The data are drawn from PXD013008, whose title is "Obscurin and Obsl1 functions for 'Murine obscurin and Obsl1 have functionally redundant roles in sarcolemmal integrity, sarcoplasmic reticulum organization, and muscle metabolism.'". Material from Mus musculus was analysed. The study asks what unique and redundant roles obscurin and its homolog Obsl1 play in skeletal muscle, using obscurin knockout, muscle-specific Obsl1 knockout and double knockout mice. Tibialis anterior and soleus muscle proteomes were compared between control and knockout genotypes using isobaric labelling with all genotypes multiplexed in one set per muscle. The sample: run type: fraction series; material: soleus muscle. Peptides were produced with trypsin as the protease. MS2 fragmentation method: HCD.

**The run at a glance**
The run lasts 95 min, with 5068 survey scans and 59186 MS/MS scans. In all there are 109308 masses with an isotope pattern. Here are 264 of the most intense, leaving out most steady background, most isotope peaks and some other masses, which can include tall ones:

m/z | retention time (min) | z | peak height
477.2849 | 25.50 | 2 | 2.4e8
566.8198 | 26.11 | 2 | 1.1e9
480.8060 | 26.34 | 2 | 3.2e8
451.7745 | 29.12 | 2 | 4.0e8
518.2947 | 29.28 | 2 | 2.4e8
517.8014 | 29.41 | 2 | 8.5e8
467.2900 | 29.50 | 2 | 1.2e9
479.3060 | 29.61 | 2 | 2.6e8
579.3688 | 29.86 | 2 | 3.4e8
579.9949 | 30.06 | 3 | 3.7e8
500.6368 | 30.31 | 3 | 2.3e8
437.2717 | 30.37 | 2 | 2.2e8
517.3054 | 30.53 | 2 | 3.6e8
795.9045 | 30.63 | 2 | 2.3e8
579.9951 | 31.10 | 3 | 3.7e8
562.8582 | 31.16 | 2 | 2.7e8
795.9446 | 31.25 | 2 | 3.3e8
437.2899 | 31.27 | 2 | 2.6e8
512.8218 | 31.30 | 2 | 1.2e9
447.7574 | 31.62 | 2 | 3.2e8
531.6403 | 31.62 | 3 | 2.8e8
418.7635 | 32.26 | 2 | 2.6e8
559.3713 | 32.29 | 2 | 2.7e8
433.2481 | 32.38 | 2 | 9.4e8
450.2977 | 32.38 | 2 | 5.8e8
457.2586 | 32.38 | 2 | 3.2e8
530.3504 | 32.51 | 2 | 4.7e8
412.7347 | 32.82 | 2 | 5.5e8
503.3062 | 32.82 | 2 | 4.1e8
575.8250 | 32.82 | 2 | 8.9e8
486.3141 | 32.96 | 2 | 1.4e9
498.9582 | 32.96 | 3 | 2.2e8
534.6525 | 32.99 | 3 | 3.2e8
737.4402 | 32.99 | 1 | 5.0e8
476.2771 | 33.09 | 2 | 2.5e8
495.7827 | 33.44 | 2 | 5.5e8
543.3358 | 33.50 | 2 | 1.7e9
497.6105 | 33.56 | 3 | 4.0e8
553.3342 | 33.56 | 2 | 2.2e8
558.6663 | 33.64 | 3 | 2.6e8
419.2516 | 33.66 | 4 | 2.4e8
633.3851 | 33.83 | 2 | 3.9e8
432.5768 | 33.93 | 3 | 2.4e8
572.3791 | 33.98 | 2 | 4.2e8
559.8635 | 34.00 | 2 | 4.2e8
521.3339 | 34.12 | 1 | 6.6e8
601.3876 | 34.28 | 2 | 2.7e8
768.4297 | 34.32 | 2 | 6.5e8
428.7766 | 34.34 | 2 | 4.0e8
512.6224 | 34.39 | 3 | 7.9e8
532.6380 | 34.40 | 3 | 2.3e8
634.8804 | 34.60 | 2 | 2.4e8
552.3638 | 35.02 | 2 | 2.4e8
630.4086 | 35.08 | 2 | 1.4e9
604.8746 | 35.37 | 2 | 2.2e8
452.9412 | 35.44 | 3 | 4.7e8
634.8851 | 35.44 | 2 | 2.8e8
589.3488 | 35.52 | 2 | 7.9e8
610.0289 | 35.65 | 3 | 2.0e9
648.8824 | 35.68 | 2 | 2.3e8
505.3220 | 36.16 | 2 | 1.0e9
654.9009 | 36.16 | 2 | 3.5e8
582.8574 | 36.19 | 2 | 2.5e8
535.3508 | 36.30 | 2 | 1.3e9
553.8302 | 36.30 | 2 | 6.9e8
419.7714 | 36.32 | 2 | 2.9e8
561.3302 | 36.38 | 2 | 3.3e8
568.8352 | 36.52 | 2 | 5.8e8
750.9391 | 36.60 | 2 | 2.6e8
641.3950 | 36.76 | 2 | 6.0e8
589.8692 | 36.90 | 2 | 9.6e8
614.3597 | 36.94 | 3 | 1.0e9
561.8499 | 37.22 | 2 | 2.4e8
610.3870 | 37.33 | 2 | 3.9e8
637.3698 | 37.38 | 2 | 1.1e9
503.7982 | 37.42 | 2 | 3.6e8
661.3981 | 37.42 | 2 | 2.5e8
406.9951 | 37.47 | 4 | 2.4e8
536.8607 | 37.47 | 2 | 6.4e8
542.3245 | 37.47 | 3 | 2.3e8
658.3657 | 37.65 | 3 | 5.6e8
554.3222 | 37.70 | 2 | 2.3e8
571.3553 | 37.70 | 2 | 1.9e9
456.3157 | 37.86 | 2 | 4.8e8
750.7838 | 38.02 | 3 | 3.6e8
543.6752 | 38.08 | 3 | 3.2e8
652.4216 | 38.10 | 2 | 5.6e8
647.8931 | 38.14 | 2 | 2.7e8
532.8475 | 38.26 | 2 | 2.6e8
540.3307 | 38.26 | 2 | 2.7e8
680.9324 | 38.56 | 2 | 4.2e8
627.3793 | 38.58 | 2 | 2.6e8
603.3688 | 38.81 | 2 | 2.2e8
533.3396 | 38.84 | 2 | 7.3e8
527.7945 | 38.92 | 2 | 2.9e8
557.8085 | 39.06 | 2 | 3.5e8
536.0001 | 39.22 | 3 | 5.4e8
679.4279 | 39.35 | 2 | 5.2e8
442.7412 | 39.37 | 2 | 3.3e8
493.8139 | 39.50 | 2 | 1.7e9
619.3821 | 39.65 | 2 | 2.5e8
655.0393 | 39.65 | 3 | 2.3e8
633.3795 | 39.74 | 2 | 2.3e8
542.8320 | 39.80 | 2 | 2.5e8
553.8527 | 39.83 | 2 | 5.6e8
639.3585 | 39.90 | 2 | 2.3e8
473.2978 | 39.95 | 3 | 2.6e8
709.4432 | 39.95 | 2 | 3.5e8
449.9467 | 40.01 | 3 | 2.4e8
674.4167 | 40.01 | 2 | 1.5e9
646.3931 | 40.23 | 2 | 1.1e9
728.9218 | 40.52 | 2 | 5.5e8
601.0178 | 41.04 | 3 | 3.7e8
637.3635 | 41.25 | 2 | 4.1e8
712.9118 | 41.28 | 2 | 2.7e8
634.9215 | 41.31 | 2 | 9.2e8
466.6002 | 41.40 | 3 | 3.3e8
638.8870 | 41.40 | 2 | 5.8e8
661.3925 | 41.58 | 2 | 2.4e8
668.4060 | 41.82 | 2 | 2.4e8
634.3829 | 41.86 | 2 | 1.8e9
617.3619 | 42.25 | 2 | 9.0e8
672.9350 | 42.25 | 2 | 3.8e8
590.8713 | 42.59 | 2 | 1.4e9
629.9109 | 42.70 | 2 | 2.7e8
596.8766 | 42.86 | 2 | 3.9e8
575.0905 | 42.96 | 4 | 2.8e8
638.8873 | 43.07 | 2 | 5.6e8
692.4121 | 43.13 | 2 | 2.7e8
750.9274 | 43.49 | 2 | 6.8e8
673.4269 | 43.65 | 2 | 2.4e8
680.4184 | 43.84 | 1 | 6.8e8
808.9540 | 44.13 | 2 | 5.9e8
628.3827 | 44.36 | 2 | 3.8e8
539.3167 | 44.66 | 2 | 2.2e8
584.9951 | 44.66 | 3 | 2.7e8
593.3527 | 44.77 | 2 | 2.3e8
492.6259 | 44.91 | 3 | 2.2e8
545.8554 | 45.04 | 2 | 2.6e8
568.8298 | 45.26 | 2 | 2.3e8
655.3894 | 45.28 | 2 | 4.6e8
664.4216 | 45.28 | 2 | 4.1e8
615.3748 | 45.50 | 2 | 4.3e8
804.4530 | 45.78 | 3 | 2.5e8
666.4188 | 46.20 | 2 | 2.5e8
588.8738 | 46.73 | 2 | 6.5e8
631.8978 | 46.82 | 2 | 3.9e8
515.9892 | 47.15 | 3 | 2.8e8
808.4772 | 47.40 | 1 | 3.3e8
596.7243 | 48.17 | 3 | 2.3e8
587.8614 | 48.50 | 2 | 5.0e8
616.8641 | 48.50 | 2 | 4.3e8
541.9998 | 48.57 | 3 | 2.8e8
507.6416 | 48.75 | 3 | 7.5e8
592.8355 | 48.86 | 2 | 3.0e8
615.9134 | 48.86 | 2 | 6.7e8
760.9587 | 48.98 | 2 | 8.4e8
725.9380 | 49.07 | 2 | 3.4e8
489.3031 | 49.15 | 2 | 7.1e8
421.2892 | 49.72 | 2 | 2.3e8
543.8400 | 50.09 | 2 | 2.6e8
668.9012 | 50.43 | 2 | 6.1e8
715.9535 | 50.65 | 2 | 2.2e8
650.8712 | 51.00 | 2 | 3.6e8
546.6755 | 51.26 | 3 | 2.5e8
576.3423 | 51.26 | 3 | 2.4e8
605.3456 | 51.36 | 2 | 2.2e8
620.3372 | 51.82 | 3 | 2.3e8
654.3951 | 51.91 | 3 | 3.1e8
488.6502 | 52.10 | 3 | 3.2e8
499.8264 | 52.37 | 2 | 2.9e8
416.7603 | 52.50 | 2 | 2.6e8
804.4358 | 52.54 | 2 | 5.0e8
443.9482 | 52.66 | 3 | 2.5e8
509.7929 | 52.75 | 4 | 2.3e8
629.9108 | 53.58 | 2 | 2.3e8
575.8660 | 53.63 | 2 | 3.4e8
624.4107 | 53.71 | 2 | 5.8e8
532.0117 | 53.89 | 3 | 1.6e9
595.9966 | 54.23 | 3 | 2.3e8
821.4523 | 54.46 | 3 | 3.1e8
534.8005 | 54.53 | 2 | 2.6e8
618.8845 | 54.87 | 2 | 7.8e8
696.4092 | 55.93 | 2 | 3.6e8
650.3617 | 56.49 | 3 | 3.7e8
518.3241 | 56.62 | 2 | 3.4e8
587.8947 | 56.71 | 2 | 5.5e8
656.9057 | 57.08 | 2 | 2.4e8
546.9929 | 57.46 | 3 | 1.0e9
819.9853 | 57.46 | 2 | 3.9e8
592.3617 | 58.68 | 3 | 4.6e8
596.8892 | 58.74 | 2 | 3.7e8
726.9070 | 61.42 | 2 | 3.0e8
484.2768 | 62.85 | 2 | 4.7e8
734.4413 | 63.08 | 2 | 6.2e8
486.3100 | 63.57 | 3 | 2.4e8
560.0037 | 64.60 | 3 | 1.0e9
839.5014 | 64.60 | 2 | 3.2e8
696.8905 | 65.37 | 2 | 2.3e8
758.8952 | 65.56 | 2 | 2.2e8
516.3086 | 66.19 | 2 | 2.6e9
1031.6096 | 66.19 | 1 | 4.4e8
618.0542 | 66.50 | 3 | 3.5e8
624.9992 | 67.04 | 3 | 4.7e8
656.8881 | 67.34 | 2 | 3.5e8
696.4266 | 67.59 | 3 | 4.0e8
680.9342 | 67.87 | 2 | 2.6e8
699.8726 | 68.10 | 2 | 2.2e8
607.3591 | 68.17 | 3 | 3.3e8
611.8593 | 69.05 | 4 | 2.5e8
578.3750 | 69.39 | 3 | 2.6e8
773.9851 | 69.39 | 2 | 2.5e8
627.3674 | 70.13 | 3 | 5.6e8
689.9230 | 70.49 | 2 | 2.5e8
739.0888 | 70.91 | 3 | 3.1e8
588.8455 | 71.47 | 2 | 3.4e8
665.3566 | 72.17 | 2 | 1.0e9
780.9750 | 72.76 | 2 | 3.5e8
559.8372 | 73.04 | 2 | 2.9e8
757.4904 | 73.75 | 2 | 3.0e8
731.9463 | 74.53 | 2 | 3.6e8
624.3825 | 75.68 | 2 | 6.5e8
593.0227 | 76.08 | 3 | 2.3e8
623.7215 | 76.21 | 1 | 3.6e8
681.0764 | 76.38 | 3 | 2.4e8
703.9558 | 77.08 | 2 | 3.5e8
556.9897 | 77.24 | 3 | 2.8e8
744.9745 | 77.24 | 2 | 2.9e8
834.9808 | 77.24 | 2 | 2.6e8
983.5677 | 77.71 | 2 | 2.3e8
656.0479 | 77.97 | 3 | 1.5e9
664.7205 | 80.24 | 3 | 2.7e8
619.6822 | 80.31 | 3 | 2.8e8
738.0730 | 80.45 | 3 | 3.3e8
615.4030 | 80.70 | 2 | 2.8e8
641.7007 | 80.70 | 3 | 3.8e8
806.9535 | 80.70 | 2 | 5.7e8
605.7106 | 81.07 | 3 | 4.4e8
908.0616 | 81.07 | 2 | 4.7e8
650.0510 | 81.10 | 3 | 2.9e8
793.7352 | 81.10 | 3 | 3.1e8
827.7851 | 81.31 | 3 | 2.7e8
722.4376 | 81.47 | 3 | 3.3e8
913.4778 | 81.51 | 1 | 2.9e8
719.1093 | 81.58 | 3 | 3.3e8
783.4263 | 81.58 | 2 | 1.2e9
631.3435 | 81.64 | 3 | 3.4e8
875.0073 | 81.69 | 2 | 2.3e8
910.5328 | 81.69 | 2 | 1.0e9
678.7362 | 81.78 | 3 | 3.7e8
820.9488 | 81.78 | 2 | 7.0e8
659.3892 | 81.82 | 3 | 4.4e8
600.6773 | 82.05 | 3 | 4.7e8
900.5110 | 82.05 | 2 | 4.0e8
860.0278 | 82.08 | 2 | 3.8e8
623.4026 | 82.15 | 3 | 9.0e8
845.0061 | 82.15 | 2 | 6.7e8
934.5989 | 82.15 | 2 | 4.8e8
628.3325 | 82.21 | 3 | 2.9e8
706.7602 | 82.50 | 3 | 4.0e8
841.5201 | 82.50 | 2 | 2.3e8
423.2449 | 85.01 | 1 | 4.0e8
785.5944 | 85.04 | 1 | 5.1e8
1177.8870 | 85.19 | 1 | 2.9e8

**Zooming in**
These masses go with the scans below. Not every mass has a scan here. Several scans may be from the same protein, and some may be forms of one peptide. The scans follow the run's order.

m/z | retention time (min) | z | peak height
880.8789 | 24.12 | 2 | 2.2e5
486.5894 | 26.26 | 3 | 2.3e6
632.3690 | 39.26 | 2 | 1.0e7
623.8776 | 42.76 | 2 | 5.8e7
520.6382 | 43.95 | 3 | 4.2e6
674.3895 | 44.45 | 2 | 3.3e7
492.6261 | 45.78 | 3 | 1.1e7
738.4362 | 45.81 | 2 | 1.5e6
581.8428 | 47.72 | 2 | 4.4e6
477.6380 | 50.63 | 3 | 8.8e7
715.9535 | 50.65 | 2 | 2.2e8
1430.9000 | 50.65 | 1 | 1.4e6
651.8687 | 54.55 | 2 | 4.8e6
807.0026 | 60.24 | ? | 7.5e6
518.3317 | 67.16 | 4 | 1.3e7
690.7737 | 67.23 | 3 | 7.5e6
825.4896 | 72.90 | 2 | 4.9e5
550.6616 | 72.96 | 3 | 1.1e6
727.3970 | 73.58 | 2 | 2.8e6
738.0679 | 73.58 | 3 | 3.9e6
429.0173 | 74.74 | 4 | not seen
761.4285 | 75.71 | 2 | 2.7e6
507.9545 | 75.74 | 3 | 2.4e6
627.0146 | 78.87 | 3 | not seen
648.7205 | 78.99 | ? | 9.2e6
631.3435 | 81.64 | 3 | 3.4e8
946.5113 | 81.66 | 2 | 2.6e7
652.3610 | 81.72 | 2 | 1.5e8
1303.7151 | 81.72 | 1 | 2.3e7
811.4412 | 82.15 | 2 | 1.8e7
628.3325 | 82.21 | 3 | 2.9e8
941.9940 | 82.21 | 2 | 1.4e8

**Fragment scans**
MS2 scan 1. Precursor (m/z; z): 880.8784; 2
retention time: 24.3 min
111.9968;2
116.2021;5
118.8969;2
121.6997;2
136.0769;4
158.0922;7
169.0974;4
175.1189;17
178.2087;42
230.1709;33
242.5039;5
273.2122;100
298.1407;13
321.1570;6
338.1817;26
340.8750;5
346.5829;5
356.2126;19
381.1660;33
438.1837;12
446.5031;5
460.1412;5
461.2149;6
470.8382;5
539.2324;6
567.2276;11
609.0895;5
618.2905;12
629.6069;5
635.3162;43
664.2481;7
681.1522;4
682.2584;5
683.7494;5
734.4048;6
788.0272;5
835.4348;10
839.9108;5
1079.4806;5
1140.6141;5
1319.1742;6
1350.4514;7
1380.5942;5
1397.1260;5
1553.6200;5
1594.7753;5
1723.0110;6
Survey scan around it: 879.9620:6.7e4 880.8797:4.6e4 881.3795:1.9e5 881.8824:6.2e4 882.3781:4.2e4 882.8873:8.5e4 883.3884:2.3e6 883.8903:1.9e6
Likeliest peptide: (tmt)-C(triox)GEDEDTVPAEYR (90%)
Source protein: Calpastatin (Cast, P51125)
Annotated peaks: 136.0769 imm. Y; 158.0922 y1-NH3; 175.1189 y1; 230.1709 whole tag; 298.1407 internal-PAE; 321.1570 y2-NH3; 338.1817 y2; 381.1660 b1; 438.1837 b2; 539.2324 a3; 567.2276 b3; 618.2905 y5-NH3; 635.3162 y5; 664.2481 b4-H2O; 682.2584 b4; 835.4348 y7; 1079.4806 y9; 1380.5942 y12

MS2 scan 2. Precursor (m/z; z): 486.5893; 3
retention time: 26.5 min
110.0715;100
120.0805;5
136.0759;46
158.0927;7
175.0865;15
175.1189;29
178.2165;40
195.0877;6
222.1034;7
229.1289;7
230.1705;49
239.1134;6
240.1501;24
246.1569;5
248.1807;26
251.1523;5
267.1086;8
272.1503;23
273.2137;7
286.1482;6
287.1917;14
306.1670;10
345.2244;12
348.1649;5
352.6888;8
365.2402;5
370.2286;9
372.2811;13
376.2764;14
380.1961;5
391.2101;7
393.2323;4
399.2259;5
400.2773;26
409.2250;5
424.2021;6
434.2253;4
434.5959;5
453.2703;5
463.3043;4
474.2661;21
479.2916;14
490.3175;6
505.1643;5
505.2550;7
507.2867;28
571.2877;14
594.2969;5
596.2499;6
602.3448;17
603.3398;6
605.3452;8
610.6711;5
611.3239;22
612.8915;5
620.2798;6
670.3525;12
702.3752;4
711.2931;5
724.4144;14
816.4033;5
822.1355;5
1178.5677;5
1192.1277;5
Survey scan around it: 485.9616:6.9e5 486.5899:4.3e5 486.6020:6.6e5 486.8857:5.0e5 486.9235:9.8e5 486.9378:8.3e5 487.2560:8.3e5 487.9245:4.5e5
Likeliest peptide: (tmt)-M(ox)GHYLHEVAR (99%)
Source protein: Albumin (Alb, P07724)
Annotated peaks: 110.0715 imm. H; 136.0759 imm. Y; 158.0927 y1-NH3; 175.1189 y1; 229.1289 y2-NH3; 230.1705 whole tag; 246.1569 y2; 286.1482 b3²⁺; 306.1670 y5²⁺; 345.2244 y3; 370.2286 b2-CH4SO; 380.1961 internal-LHE; 434.2253 b2; 474.2661 y4; 507.2867 b3-CH4SO; 571.2877 b3; 594.2969 y5-NH3; 611.3239 y5; 670.3525 b4-CH4SO; 724.4144 y6

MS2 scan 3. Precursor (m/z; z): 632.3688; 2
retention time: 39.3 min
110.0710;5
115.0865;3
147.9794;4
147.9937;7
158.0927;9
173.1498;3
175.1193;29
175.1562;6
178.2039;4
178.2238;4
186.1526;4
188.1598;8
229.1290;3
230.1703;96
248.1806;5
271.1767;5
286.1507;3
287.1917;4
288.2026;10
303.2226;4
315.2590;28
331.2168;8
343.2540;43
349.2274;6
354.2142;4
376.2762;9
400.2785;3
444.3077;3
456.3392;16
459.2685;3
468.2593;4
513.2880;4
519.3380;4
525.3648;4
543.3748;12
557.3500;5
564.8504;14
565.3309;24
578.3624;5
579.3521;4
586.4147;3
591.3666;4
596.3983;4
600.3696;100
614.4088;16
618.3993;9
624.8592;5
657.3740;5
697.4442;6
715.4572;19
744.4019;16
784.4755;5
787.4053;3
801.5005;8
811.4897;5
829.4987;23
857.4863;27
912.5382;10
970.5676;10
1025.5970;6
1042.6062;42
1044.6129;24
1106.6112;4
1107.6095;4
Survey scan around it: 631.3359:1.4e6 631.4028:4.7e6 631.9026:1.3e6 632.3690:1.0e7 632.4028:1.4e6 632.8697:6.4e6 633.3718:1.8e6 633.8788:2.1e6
Likeliest peptide: (tmt)-LLSATNM(ox)LR (99%)
Source protein: Isocitrate dehydrogenase [NAD] subunit, mitochondrial (Idh3b, Q91VA7)
Annotated peaks: 158.0927 y1-NH3; 175.1193 y1; 230.1703 whole tag; 271.1767 y2-NH3; 288.2026 y2; 315.2590 a1; 343.2540 b1; 456.3392 b2; 525.3648 b3-H2O; 543.3748 b3; 586.4147 a4; 596.3983 b4-H2O; 600.3696 precursor-CH4SO²⁺; 614.4088 b4; 697.4442 b5-H2O; 715.4572 b5; 744.4019 y7-CH4SO; 801.5005 a6; 811.4897 b6-H2O; 829.4987 b6; 857.4863 y8-CH4SO; 912.5382 b7-CH4SO

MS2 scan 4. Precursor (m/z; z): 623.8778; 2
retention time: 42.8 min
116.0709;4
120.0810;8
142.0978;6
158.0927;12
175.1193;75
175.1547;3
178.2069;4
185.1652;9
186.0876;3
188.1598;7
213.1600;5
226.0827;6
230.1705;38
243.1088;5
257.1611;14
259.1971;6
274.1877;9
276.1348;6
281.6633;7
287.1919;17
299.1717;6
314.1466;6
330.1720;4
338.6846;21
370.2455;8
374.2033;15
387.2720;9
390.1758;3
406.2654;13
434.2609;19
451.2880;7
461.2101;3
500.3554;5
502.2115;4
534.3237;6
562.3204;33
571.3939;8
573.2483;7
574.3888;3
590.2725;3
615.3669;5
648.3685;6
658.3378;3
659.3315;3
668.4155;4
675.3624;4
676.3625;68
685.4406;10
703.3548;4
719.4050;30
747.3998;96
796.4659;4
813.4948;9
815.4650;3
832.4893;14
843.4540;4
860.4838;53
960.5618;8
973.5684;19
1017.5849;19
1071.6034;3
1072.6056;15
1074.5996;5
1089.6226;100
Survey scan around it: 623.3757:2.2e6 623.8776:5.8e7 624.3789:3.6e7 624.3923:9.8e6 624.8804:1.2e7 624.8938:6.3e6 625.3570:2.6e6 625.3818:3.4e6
Likeliest peptide: (tmt)-GFQNAILVR (80%); alternatively (tmt)-GFQNALIVR (20%)
Source protein: Albumin (Alb, P07724)
Annotated peaks for the leading candidate: 120.0810 imm. F; 158.0927 y1-NH3; 175.1193 y1; 185.1652 internal-LV-CO; 186.0876 internal-NA; 213.1600 internal-LV; 230.1705 whole tag; 243.1088 internal-QN; 257.1611 y2-NH3; 259.1971 a1; 274.1877 y2; 276.1348 internal-FQ; 287.1919 b1; 299.1717 internal-NAI; 314.1466 internal-QNA; 370.2455 y3-NH3; 387.2720 y3; 390.1758 internal-FQN; 406.2654 a2; 434.2609 b2; 500.3554 y4; 534.3237 a3; 562.3204 b3; 571.3939 y5; 615.3669 precursor-NH3²⁺; 648.3685 a4; 659.3315 b4-NH3; 668.4155 y6-NH3; 676.3625 b4; 685.4406 y6; 719.4050 a5; 747.3998 b5; 796.4659 y7-NH3; 813.4948 y7; 832.4893 a6; 843.4540 b6-NH3; 860.4838 b6; 960.5618 y8; 973.5684 b7

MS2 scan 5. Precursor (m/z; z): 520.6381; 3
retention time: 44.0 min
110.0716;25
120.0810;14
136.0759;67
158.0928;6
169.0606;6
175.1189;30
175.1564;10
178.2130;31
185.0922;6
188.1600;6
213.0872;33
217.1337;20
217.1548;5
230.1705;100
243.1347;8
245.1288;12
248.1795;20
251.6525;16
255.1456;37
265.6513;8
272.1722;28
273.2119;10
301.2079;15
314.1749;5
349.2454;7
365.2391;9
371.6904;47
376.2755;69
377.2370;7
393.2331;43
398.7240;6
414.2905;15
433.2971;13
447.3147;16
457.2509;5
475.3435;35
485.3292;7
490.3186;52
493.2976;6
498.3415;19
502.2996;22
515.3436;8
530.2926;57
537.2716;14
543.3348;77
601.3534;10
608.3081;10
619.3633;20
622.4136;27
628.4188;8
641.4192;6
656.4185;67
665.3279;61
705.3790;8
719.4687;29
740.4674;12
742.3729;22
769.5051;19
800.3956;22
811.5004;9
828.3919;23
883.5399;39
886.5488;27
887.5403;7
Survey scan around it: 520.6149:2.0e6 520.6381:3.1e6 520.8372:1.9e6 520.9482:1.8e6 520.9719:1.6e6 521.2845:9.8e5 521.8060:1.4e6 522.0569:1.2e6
Likeliest peptide: (tmt)-YHPDVPFVK(tmt) (99%)
Source protein: Band 3 anion transport protein (Slc4a1, P04919)
Annotated peaks: 110.0716 imm. H; 120.0810 imm. F; 136.0759 imm. Y; 230.1705 whole tag; 265.6513 b2²⁺; 314.1749 b3²⁺; 365.2391 a1; 371.6904 b4²⁺; 376.2755 y1; 393.2331 b1; 475.3435 y2; 502.2996 a2; 530.2926 b2; 622.4136 y3; 719.4687 y4; 742.3729 b4
Probable co-eluting peptide: (tmt)-ALEIIPR [z=2] - 175.1189 y1; 272.1722 y2; 414.2905 b2; 498.3415 y4; 543.3348 b3; 656.4185 b4; 740.4674 y6; 769.5051 b5

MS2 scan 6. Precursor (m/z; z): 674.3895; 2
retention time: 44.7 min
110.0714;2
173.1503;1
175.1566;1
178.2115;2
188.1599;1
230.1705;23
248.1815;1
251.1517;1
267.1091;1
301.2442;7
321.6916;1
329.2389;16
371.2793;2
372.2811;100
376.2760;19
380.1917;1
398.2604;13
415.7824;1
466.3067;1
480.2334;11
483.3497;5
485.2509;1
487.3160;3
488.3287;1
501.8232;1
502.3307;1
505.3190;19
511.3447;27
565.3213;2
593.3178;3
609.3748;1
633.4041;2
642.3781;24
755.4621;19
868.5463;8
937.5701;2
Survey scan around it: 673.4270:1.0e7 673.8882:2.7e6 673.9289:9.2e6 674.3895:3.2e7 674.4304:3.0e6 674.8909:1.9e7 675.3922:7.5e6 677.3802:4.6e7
Likeliest peptide: (tmt)-VC(triox)LLHEK(tmt) (90%)
Source protein: Albumin (Alb, P07724)
Annotated peaks: 110.0714 imm. H; 230.1705 whole tag; 251.1517 internal-LH; 267.1091 internal-HE; 301.2442 a1; 329.2389 b1; 376.2760 y1; 380.1917 internal-LHE; 480.2334 b2; 505.3190 y2; 565.3213 a3; 593.3178 b3; 642.3781 y3; 755.4621 y4; 868.5463 y5

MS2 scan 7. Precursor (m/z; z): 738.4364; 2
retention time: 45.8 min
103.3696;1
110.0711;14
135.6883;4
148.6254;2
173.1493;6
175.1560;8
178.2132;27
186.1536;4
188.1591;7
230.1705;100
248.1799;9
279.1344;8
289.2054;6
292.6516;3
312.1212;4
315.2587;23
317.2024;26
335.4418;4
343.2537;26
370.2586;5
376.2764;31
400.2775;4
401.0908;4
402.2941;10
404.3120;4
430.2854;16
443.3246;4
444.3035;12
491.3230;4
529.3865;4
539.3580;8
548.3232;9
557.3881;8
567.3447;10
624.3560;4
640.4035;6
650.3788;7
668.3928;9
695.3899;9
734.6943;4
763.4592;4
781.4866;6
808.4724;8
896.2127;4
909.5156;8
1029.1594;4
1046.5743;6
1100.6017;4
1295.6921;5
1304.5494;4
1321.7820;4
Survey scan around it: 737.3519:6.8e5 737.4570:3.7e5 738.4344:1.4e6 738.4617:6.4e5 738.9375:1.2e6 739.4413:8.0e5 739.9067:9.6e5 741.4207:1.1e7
Likeliest peptide: (tmt)-SLHTLFGDK(tmt) (99%)
Source protein: Albumin (Alb, P07724)
Annotated peaks: 110.0711 imm. H; 230.1705 whole tag; 289.2054 a1; 317.2024 b1; 376.2764 y1; 402.2941 a2; 430.2854 b2; 539.3580 a3; 548.3232 y3; 567.3447 b3; 650.3788 b4-H2O; 668.3928 b4; 695.3899 y4; 763.4592 b5-H2O; 781.4866 b5; 808.4724 y5; 909.5156 y6; 1046.5743 y7; 1100.6017 b8

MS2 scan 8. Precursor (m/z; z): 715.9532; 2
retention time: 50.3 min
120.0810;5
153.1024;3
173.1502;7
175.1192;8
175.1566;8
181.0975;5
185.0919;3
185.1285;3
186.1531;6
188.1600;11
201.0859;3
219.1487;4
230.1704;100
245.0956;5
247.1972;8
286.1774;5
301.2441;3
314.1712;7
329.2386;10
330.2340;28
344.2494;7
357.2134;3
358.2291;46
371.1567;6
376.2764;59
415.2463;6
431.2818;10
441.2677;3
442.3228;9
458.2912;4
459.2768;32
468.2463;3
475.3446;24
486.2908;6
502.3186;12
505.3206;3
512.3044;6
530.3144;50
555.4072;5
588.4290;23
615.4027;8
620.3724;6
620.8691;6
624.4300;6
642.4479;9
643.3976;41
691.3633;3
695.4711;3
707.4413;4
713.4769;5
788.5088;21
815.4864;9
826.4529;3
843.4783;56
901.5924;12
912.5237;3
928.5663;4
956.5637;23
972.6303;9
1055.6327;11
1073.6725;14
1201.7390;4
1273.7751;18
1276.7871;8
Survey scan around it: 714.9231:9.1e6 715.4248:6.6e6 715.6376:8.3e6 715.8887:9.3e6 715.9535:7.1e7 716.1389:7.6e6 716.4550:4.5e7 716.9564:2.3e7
Likeliest peptide: (tmt)-QTALAELVK(tmt) (99%)
Source protein: Albumin (Alb, P07724)
Annotated peaks: 185.1285 internal-AL; 201.0859 internal-AE; 230.1704 whole tag; 286.1774 internal-TAL; 314.1712 internal-LAE; 330.2340 a1; 357.2134 internal-TALA; 358.2291 b1; 376.2764 y1; 431.2818 a2; 441.2677 b2-H2O; 459.2768 b2; 475.3446 y2; 502.3186 a3; 512.3044 b3-H2O; 530.3144 b3; 588.4290 y3; 615.4027 a4; 643.3976 b4; 707.4413 precursor-NH3²⁺; 788.5088 y5; 815.4864 a6; 826.4529 b6-NH3; 843.4783 b6; 901.5924 y6; 928.5663 a7; 956.5637 b7; 972.6303 y7; 1055.6327 b8; 1073.6725 y8

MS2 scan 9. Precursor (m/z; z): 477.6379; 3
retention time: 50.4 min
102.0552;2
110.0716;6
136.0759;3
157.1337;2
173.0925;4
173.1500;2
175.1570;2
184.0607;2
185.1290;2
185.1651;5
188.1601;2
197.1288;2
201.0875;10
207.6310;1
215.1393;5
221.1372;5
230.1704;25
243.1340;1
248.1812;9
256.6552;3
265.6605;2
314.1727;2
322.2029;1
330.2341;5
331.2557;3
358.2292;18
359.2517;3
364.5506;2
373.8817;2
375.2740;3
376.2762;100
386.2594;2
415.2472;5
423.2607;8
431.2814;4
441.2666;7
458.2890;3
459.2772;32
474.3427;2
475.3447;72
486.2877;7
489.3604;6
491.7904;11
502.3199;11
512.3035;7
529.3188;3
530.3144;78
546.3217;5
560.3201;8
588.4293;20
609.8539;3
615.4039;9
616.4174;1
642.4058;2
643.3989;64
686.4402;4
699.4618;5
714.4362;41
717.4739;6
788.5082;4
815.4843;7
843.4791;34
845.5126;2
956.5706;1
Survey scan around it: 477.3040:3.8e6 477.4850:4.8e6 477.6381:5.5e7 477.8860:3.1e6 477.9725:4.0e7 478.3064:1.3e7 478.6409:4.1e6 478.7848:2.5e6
The same neutral mass as scan 8, in a different charge state and at about the same time. Shared peaks include that scan's b3, b4, b6, b7, y1, y2, y3 and y5.
Likeliest peptide: (tmt)-QTALAELVK(tmt) (99%)
Source protein: Albumin (Alb, P07724)
Annotated peaks: 102.0552 imm. E; 157.1337 internal-AL-CO; 173.0925 internal-TA; 185.1290 internal-AL; 201.0875 internal-AE; 215.1393 internal-EL-CO; 230.1704 whole tag; 243.1340 internal-EL; 314.1727 internal-LAE; 330.2341 a1; 358.2292 b1; 359.2517 y1-NH3; 376.2762 y1; 431.2814 a2; 441.2666 b2-H2O; 459.2772 b2; 475.3447 y2; 502.3199 a3; 512.3035 b3-H2O; 530.3144 b3; 588.4293 y3; 615.4039 a4; 643.3989 b4; 686.4402 a5; 699.4618 y4-H2O; 714.4362 b5; 717.4739 y4; 788.5082 y5; 815.4843 a6; 843.4791 b6; 956.5706 b7

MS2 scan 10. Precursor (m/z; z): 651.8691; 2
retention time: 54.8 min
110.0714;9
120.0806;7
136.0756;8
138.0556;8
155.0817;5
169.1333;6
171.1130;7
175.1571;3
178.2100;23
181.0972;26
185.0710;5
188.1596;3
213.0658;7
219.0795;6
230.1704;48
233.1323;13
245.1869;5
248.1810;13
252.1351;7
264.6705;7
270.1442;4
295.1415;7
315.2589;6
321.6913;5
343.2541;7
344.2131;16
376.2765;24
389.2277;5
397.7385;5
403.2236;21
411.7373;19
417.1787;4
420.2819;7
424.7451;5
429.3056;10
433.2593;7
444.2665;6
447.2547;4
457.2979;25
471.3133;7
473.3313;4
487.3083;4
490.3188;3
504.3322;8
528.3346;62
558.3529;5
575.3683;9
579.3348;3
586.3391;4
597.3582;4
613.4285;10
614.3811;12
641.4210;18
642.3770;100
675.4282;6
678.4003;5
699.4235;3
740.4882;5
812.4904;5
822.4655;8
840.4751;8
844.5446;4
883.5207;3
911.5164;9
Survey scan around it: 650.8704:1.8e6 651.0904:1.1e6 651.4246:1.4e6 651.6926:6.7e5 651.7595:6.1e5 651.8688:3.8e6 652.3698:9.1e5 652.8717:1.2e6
Likeliest peptide: (tmt)-NIANPTAM(ox)LL (99%)
Source protein: Isocitrate dehydrogenase [NAD] subunit, mitochondrial (Idh3b, Q91VA7)
Annotated peaks: 230.1704 whole tag; 245.1869 y2; 252.1351 internal-PTA-H2O; 270.1442 internal-PTA; 344.2131 b1; 417.1787 internal-PTAM(ox); 429.3056 a2; 457.2979 b2; 528.3346 b3; 597.3582 y6-CH4SO; 614.3811 a4; 642.3770 b4; 822.4655 b6-H2O; 840.4751 b6; 883.5207 a7; 911.5164 b7

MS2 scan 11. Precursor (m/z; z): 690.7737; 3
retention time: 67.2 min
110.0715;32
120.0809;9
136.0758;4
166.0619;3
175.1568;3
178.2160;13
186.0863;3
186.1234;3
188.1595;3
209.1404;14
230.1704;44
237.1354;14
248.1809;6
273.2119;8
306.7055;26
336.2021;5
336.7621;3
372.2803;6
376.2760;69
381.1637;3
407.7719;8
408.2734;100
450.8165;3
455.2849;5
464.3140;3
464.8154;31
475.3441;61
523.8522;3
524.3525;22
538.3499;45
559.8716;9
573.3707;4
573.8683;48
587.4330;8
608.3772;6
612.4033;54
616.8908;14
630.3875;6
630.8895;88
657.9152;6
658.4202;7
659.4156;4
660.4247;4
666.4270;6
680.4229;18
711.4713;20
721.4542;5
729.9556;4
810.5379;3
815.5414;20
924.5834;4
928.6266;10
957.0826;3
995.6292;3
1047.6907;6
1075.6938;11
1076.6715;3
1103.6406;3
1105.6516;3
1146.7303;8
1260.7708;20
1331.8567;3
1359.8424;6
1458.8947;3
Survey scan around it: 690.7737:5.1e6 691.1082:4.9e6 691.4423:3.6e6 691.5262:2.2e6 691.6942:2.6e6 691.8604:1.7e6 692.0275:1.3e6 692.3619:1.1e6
Likeliest peptide: (tmt)-K(tmt)LDLFANVVHVK(tmt) (99%)
Source protein: Isocitrate dehydrogenase [NAD] subunit, mitochondrial (Idh3b, Q91VA7)
Annotated peaks: 110.0715 imm. H; 120.0809 imm. F; 186.0863 internal-AN; 209.1404 internal-VH-CO; 230.1704 whole tag; 237.1354 internal-VH; 306.7055 y3²⁺; 336.2021 internal-VVH; 376.2760 y1; 408.2734 b3²⁺; 464.8154 b4²⁺; 475.3441 y2; 538.3499 b5²⁺; 573.8683 b6²⁺; 587.4330 b1; 612.4033 y3; 630.8895 b7²⁺; 680.4229 b8²⁺; 711.4713 y4; 729.9556 b9²⁺; 810.5379 y5; 815.5414 b3; 924.5834 y6; 928.6266 b4; 995.6292 y7; 1047.6907 a5; 1075.6938 b5; 1146.7303 b6; 1260.7708 b7; 1359.8424 b8

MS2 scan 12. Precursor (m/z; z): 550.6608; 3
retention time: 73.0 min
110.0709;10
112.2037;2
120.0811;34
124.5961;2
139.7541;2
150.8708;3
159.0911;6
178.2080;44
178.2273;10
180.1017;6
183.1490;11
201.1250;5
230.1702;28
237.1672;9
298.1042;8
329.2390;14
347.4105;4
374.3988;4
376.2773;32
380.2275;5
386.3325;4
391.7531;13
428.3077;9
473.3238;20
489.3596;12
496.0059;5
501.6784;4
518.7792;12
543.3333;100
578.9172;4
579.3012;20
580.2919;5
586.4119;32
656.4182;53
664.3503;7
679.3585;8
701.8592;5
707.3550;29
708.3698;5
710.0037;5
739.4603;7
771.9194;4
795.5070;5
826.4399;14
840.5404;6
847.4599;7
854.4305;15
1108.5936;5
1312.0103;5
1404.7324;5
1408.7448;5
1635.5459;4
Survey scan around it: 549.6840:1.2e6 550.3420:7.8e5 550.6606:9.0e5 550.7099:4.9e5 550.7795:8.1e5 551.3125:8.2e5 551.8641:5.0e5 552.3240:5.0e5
Likeliest peptide: (tmt)-FSDQFPLPLK(tmt) (90%)
Source protein: Transportin-1 (Tnpo1, Q8BFY9)
Annotated peaks: 120.0811 imm. F; 230.1702 whole tag; 376.2773 y1; 489.3596 y2; 579.3012 b3; 586.4119 y3; 679.3585 a4; 707.3550 b4; 854.4305 b5

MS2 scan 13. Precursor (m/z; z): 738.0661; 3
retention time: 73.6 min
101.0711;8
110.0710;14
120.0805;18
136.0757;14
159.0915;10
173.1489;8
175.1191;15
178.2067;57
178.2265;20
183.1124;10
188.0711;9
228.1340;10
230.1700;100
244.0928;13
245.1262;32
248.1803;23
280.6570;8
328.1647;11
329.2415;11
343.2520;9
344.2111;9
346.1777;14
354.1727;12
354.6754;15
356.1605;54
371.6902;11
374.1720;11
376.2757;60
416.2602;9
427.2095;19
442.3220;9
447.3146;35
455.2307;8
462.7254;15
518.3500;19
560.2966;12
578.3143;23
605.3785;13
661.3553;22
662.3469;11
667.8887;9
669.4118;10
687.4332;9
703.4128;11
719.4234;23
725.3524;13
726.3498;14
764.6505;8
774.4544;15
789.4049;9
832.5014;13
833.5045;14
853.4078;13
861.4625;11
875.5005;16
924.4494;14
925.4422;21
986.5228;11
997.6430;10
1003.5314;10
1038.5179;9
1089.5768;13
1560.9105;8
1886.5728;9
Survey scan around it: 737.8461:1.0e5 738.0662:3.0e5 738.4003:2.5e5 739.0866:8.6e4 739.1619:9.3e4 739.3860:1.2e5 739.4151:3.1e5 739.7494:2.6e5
Likeliest peptide: no confident match

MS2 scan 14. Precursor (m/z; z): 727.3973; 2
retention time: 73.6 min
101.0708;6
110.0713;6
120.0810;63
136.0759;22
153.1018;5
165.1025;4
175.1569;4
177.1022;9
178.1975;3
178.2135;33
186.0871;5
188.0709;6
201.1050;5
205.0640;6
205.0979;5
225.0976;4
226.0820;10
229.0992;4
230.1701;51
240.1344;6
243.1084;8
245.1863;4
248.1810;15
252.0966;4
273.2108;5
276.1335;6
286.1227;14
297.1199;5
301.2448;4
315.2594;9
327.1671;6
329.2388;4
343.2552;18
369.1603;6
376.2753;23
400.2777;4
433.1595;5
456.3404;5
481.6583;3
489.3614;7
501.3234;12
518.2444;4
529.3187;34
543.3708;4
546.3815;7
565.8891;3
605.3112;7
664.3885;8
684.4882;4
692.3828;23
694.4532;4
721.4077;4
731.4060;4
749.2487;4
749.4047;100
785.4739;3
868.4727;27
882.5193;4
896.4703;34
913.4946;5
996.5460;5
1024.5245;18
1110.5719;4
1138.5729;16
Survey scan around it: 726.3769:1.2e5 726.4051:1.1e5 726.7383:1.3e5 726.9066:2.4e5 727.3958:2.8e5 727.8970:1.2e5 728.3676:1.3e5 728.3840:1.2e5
Likeliest peptide: (tmt)-LGEYGFQNAIL (80%); alternatively (tmt)-LGEYGFQNALI (20%)
Source protein: Albumin (Alb, P07724)
Annotated peaks for the leading candidate: 101.0708 imm. Q; 120.0810 imm. F; 136.0759 imm. Y; 177.1022 internal-GF-CO; 186.0871 internal-NA; 205.0979 internal-GF; 230.1701 whole tag; 243.1084 internal-QN; 245.1863 y2; 276.1335 internal-FQ; 315.2594 a1; 343.2552 b1; 400.2777 b2; 501.3234 a3; 529.3187 b3; 664.3885 a4; 692.3828 b4; 721.4077 a5; 749.4047 b5; 868.4727 a6; 896.4703 b6; 1024.5245 b7; 1110.5719 a8; 1138.5729 b8

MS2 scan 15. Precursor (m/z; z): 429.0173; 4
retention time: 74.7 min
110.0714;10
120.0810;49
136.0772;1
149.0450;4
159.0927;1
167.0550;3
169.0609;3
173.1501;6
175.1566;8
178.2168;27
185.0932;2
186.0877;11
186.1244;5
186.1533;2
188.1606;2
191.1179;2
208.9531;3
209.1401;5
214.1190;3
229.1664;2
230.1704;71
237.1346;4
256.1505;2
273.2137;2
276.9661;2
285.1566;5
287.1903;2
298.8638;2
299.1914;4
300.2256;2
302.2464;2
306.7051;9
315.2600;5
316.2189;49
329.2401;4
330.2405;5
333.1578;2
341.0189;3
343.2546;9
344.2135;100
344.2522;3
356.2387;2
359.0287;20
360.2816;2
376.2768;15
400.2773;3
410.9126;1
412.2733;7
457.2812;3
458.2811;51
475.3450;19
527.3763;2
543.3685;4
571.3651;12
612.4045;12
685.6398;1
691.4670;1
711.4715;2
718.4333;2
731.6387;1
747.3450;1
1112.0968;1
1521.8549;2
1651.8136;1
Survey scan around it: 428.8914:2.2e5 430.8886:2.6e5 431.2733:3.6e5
Relative to scan 11, the neutral mass is about 357.26 Da lighter. Recurring here: scan 11's y1, y2, y3, y3²⁺ and y4. Moved by the same mass: scan 11's b3 to 458.2811 (b2 here), b4 to 571.3651 (b3 here), b5 to 718.4333 (b4 here).
Likeliest peptide: (tmt)-LDLFANVVHVK(tmt) (99%)
Source protein: Isocitrate dehydrogenase [NAD] subunit, mitochondrial (Idh3b, Q91VA7)
Annotated peaks: 110.0714 imm. H; 120.0810 imm. F; 230.1704 whole tag; 285.1566 internal-ANV; 306.7051 y3²⁺; 315.2600 a1; 333.1578 internal-FAN; 343.2546 b1; 356.2387 y4²⁺; 376.2768 y1; 458.2811 b2; 475.3450 y2; 543.3685 a3; 571.3651 b3; 612.4045 y3; 711.4715 y4; 718.4333 b4

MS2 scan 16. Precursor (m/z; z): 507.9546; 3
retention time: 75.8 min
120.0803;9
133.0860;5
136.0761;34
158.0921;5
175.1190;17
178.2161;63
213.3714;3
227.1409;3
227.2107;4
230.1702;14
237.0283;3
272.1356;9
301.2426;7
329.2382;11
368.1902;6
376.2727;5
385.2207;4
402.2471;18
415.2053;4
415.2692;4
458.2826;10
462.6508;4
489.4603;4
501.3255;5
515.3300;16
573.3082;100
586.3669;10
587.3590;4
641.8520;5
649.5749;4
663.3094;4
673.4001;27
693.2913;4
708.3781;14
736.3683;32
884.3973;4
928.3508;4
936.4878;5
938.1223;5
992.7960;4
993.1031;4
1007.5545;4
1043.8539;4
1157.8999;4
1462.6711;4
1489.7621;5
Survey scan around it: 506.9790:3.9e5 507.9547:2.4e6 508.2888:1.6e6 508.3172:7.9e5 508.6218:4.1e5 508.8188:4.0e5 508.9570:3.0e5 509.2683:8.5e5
Likeliest peptide: (tmt)-VEDYLSAILNR (99%)
Source protein: Albumin (Alb, P07724)
Annotated peaks: 136.0761 imm. Y; 158.0921 y1-NH3; 175.1190 y1; 230.1702 whole tag; 272.1356 y2-NH3; 301.2426 a1; 329.2382 b1; 385.2207 y3-NH3; 402.2471 y3; 458.2826 b2; 515.3300 y4; 573.3082 b3; 586.3669 y5; 673.4001 y6; 708.3781 a4; 736.3683 b4; 936.4878 b6

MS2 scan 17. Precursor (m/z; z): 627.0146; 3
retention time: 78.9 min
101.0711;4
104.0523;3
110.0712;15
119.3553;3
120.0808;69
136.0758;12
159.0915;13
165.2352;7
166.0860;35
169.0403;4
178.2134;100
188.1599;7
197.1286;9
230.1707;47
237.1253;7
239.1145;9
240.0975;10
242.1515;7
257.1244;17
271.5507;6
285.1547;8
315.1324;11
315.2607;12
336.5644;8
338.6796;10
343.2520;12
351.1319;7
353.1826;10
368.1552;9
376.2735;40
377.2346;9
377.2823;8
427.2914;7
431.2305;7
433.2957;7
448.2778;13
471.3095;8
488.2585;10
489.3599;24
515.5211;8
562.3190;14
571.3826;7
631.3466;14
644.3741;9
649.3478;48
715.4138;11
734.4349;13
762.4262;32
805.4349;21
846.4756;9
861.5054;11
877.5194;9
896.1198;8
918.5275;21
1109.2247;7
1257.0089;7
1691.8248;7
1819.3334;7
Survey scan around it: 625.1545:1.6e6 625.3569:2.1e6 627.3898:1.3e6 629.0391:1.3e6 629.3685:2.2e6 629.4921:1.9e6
Likeliest peptide: (tmt)-FANSLVGVQQQLQAF (99%)
Source protein: Spectrin beta chain, non-erythrocytic 1 (Sptbn1, Q62261)
Annotated peaks: 101.0711 imm. Q; 120.0808 imm. F; 166.0860 y1; 230.1707 whole tag; 237.1253 y2; 285.1547 internal-GVQ; 377.2346 b1; 448.2778 b2; 562.3190 b3; 631.3466 b4-H2O; 649.3478 b4; 762.4262 b5; 861.5054 b6; 918.5275 b7

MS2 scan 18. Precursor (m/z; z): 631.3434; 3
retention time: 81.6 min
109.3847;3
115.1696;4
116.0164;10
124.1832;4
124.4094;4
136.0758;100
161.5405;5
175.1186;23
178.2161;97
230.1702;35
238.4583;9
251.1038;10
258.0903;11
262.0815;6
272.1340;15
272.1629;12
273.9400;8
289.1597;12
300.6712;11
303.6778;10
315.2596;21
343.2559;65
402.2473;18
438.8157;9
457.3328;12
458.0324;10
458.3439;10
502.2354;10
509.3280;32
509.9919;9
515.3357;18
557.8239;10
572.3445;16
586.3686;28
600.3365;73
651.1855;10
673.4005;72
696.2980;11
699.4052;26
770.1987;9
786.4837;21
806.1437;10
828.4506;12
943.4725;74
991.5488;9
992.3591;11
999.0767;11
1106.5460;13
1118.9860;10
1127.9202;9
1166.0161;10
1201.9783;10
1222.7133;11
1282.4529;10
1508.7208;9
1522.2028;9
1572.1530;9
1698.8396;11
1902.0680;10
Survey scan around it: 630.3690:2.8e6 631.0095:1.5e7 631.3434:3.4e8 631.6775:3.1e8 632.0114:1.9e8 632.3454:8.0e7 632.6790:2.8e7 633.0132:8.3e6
Against scan 16, this peptide measures about 370.17 Da heavier. Recurring here: scan 16's y1, y3, y4, y5 and y6. Moved by the same mass: scan 16's b1 to 699.4052 (b4 here), b2 to 828.4506 (b5 here), b3 to 943.4725 (b6 here), b4 to 1106.5460 (b7 here).
Likeliest peptide: (tmt)-LPC(cam)VEDYLSAILNR (99%)
Source protein: Albumin (Alb, P07724)
Annotated peaks: 136.0758 imm. Y; 175.1186 y1; 230.1702 whole tag; 258.0903 internal-PC(cam); 272.1340 y2-NH3; 272.1629 internal-LSA; 289.1597 y2; 315.2596 a1; 343.2559 b1; 402.2473 y3; 515.3357 y4; 572.3445 a3; 586.3686 y5; 600.3365 b3; 673.4005 y6; 699.4052 b4; 786.4837 y7; 828.4506 b5; 943.4725 b6; 1106.5460 b7

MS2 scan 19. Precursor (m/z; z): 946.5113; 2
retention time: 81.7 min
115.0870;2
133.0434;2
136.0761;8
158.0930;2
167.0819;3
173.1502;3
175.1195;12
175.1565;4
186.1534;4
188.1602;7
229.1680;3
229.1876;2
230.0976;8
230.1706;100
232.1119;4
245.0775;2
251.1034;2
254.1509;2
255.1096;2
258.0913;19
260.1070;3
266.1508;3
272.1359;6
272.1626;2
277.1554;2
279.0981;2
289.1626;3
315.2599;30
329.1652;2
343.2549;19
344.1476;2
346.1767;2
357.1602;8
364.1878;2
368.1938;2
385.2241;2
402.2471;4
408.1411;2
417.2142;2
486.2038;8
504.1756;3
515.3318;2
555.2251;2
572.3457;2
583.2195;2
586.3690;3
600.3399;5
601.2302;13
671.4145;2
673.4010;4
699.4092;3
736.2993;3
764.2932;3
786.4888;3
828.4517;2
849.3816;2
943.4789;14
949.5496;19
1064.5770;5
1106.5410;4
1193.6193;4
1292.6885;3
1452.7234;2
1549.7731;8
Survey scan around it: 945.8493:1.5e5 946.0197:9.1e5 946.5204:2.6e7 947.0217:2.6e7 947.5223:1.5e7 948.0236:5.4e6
The same neutral mass as scan 18, at another charge and at about the same time. Recurring here: that scan's b7, y1, y2, y3, y4, y5, y6 and y7.
Likeliest peptide: (tmt)-LPC(cam)VEDYLSAILNR (99%)
Source protein: Albumin (Alb, P07724)
Annotated peaks: 133.0434 imm. C(cam); 136.0761 imm. Y; 158.0930 y1-NH3; 175.1195 y1; 230.0976 internal-PC(cam)-CO; 230.1706 whole tag; 232.1119 internal-C(cam)V-CO; 245.0775 internal-ED; 251.1034 internal-DY-CO; 254.1509 internal-LSA-H2O; 258.0913 internal-PC(cam); 260.1070 internal-C(cam)V; 272.1359 y2-NH3; 272.1626 internal-LSA; 277.1554 internal-YL; 279.0981 internal-DY; 289.1626 y2; 315.2599 a1; 343.2549 b1; 344.1476 internal-VED; 346.1767 internal-YLS-H2O; 357.1602 internal-PC(cam)V; 364.1878 internal-YLS; 385.2241 y3-NH3; 402.2471 y3; 408.1411 internal-EDY; 486.2038 internal-PC(cam)VE; 504.1756 internal-C(cam)VED; 515.3318 y4; 572.3457 a3; 586.3690 y5; 600.3399 b3; 601.2302 internal-PC(cam)VED; 671.4145 a4; 673.4010 y6; 699.4092 b4; 764.2932 internal-PC(cam)VEDY; 786.4888 y7; 828.4517 b5; 943.4789 b6; 949.5496 y8; 1064.5770 y9; 1106.5410 b7; 1193.6193 y10; 1292.6885 y11; 1452.7234 y12; 1549.7731 y13

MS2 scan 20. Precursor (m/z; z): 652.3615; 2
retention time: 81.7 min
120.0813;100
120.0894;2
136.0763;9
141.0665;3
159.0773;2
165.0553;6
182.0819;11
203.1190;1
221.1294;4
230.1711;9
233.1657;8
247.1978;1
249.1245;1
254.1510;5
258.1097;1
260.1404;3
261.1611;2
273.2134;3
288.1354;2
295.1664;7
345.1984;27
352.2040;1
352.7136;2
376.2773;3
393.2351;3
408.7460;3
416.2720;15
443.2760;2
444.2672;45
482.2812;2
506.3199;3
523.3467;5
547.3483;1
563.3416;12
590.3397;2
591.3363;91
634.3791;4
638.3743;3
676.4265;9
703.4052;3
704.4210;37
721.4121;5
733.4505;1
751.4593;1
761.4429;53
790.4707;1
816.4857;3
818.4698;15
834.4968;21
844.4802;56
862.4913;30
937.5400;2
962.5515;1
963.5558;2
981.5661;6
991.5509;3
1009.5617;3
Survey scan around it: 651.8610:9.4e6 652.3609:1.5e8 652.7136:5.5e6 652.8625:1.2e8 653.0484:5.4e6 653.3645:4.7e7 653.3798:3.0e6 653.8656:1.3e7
Likeliest peptide: (tmt)-DVFLGTFLY (99%)
Source protein: Albumin (Alb, P07724)
Annotated peaks: 120.0813 imm. F; 136.0763 imm. Y; 141.0665 internal-GT-H2O; 159.0773 internal-GT; 182.0819 y1; 221.1294 internal-TF-CO; 230.1711 whole tag; 233.1657 internal-FL-CO; 249.1245 internal-TF; 261.1611 internal-FL; 295.1664 y2; 345.1984 b1; 416.2720 a2; 444.2672 b2; 563.3416 a3; 591.3363 b3; 676.4265 a4; 704.4210 b4; 733.4505 a5; 761.4429 b5; 834.4968 a6; 844.4802 b6-H2O; 862.4913 b6; 981.5661 a7; 991.5509 b7-H2O; 1009.5617 b7

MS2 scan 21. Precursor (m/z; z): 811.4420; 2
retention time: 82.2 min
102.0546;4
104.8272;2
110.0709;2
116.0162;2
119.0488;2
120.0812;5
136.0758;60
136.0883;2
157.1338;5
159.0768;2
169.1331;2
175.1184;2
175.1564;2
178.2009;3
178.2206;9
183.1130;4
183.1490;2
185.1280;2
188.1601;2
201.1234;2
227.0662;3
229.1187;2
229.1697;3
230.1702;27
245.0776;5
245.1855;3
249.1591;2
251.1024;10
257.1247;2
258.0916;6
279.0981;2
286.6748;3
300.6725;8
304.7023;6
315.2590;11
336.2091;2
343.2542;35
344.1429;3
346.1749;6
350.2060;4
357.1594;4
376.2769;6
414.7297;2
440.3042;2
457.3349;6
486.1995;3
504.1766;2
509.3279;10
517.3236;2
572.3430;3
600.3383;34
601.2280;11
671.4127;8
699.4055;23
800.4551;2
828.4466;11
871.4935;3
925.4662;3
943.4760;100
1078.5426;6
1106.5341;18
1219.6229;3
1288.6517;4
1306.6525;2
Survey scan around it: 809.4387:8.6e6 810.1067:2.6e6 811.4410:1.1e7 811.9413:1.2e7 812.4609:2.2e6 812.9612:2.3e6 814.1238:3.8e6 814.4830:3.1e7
Relative to scan 19, this peptide measures about 270.14 Da lighter. Recurring here: scan 19's b1, b3, b4, b5, b6 and b7. Moved by the same mass: that scan's y4 to 245.1855 (y2 here).
Likeliest peptide: (tmt)-LPC(cam)VEDYLSAIL (99%)
Source protein: Albumin (Alb, P07724)
Annotated peaks: 102.0546 imm. E; 136.0758 imm. Y; 157.1338 internal-AI-CO; 159.0768 internal-SA; 183.1130 internal-LS-H2O; 185.1280 internal-AI; 201.1234 internal-LS; 227.0662 internal-ED-H2O; 229.1187 internal-VE; 230.1702 whole tag; 245.0776 internal-ED; 245.1855 y2; 251.1024 internal-DY-CO; 258.0916 internal-PC(cam); 279.0981 internal-DY; 315.2590 a1; 343.2542 b1; 344.1429 internal-VED; 357.1594 internal-PC(cam)V; 440.3042 b2; 486.1995 internal-PC(cam)VE; 504.1766 internal-C(cam)VED; 572.3430 a3; 600.3383 b3; 601.2280 internal-PC(cam)VED; 671.4127 a4; 699.4055 b4; 800.4551 a5; 828.4466 b5; 925.4662 b6-H2O; 943.4760 b6; 1078.5426 a7; 1106.5341 b7; 1219.6229 b8; 1288.6517 b9-H2O; 1306.6525 b9

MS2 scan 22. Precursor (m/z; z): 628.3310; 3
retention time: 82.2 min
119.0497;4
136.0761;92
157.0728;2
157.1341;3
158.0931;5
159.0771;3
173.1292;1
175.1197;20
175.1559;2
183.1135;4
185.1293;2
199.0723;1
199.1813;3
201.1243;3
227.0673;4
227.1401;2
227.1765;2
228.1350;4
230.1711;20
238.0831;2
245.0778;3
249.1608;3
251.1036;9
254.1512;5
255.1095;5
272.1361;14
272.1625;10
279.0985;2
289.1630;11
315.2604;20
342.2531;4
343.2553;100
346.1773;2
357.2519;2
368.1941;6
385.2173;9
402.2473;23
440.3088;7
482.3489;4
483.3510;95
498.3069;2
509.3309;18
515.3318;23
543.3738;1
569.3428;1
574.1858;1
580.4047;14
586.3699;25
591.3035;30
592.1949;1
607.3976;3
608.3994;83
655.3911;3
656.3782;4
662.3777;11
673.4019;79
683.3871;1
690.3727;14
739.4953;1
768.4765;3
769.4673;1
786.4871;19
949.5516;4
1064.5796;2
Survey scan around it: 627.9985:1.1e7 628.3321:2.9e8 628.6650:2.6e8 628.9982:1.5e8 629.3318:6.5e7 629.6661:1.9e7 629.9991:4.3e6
Against scan 19, the neutral mass is about 9.04 Da lighter. Shared peaks include that scan's y2, y3, y4, y5, y6, y7, y8 and y9. Shifted by that mass: that scan's b3 to 591.3035, b4 to 690.3727.
Likeliest peptide: (tmt)-LPC(triox)VEDYLSAILNR (90%)
Source protein: Albumin (Alb, P07724)
Annotated peaks: 136.0761 imm. Y; 157.1341 internal-AI-CO; 158.0931 y1-NH3; 159.0771 internal-SA; 173.1292 internal-LS-CO; 175.1197 y1; 183.1135 internal-LS-H2O; 185.1293 internal-AI; 199.1813 internal-IL-CO; 201.1243 internal-LS; 227.0673 internal-ED-H2O; 227.1765 internal-IL; 228.1350 internal-LN; 230.1711 whole tag; 245.0778 internal-ED; 251.1036 internal-DY-CO; 254.1512 internal-LSA-H2O; 272.1361 y2-NH3; 272.1625 internal-LSA; 279.0985 internal-DY; 289.1630 y2; 315.2604 a1; 343.2553 b1; 385.2173 y3-NH3; 402.2473 y3; 440.3088 b2; 498.3069 y4-NH3; 515.3318 y4; 569.3428 y5-NH3; 586.3699 y5; 591.3035 b3; 592.1949 internal-PC(triox)VED; 655.3911 y6-H2O; 656.3782 y6-NH3; 662.3777 a4; 673.4019 y6; 690.3727 b4; 768.4765 y7-H2O; 769.4673 y7-NH3; 786.4871 y7; 949.5516 y8; 1064.5796 y9

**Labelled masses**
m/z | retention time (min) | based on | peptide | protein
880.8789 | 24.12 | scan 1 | (tmt)-C(triox)GEDEDTVPAEYR | Cast
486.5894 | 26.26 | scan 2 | (tmt)-M(ox)GHYLHEVAR | Alb
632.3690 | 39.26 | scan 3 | (tmt)-LLSATNM(ox)LR | Idh3b
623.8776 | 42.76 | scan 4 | (tmt)-GFQNAILVR (I or L uncertain) | Alb
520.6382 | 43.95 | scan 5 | (tmt)-YHPDVPFVK(tmt) | Slc4a1
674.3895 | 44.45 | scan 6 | (tmt)-VC(triox)LLHEK(tmt) | Alb
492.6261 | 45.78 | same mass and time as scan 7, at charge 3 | (tmt)-SLHTLFGDK(tmt) | Alb
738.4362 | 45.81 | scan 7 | (tmt)-SLHTLFGDK(tmt) | Alb
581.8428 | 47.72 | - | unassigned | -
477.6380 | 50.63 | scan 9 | (tmt)-QTALAELVK(tmt) | Alb
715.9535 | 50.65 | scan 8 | (tmt)-QTALAELVK(tmt) | Alb
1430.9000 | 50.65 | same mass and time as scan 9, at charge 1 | (tmt)-QTALAELVK(tmt) | Alb
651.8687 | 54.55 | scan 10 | (tmt)-NIANPTAM(ox)LL | Idh3b
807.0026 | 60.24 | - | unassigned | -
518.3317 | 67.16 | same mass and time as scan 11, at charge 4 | (tmt)-K(tmt)LDLFANVVHVK(tmt) | Idh3b
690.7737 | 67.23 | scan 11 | (tmt)-K(tmt)LDLFANVVHVK(tmt) | Idh3b
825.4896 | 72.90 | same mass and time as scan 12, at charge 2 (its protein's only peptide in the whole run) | (tmt)-FSDQFPLPLK(tmt) | Tnpo1 (rests on one peptide)
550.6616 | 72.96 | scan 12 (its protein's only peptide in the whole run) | (tmt)-FSDQFPLPLK(tmt) | Tnpo1 (rests on one peptide)
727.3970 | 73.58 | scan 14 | (tmt)-LGEYGFQNAIL (I or L uncertain) | Alb
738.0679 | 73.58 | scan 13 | unassigned | -
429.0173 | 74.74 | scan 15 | (tmt)-LDLFANVVHVK(tmt) | Idh3b
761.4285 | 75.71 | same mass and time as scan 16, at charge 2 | (tmt)-VEDYLSAILNR | Alb
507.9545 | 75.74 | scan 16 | (tmt)-VEDYLSAILNR | Alb
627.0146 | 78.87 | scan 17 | (tmt)-FANSLVGVQQQLQAF | Sptbn1
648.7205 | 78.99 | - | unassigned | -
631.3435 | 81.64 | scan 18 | (tmt)-LPC(cam)VEDYLSAILNR | Alb
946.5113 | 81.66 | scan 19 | (tmt)-LPC(cam)VEDYLSAILNR | Alb
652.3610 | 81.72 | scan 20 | (tmt)-DVFLGTFLY | Alb
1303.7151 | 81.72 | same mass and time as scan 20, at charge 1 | (tmt)-DVFLGTFLY | Alb
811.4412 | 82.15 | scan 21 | (tmt)-LPC(cam)VEDYLSAIL | Alb
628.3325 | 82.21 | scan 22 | (tmt)-LPC(triox)VEDYLSAILNR | Alb
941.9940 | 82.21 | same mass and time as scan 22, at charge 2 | (tmt)-LPC(triox)VEDYLSAILNR | Alb

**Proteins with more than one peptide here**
- Scans 2, 4, 6, 7, 8, 9, 14, 16, 18, 19, 20, 21 and 22: 10 peptides of Albumin (Alb, P07724). These scans cover residues 89-97, 159-168, 348-356, 422-434, 470-490 and 550-558 of its 608 residues.
- Scans 3, 10, 11 and 15: 4 peptides of Isocitrate dehydrogenase [NAD] subunit, mitochondrial (Idh3b, Q91VA7). These scans cover residues 134-145 and 317-333 of its 384 residues.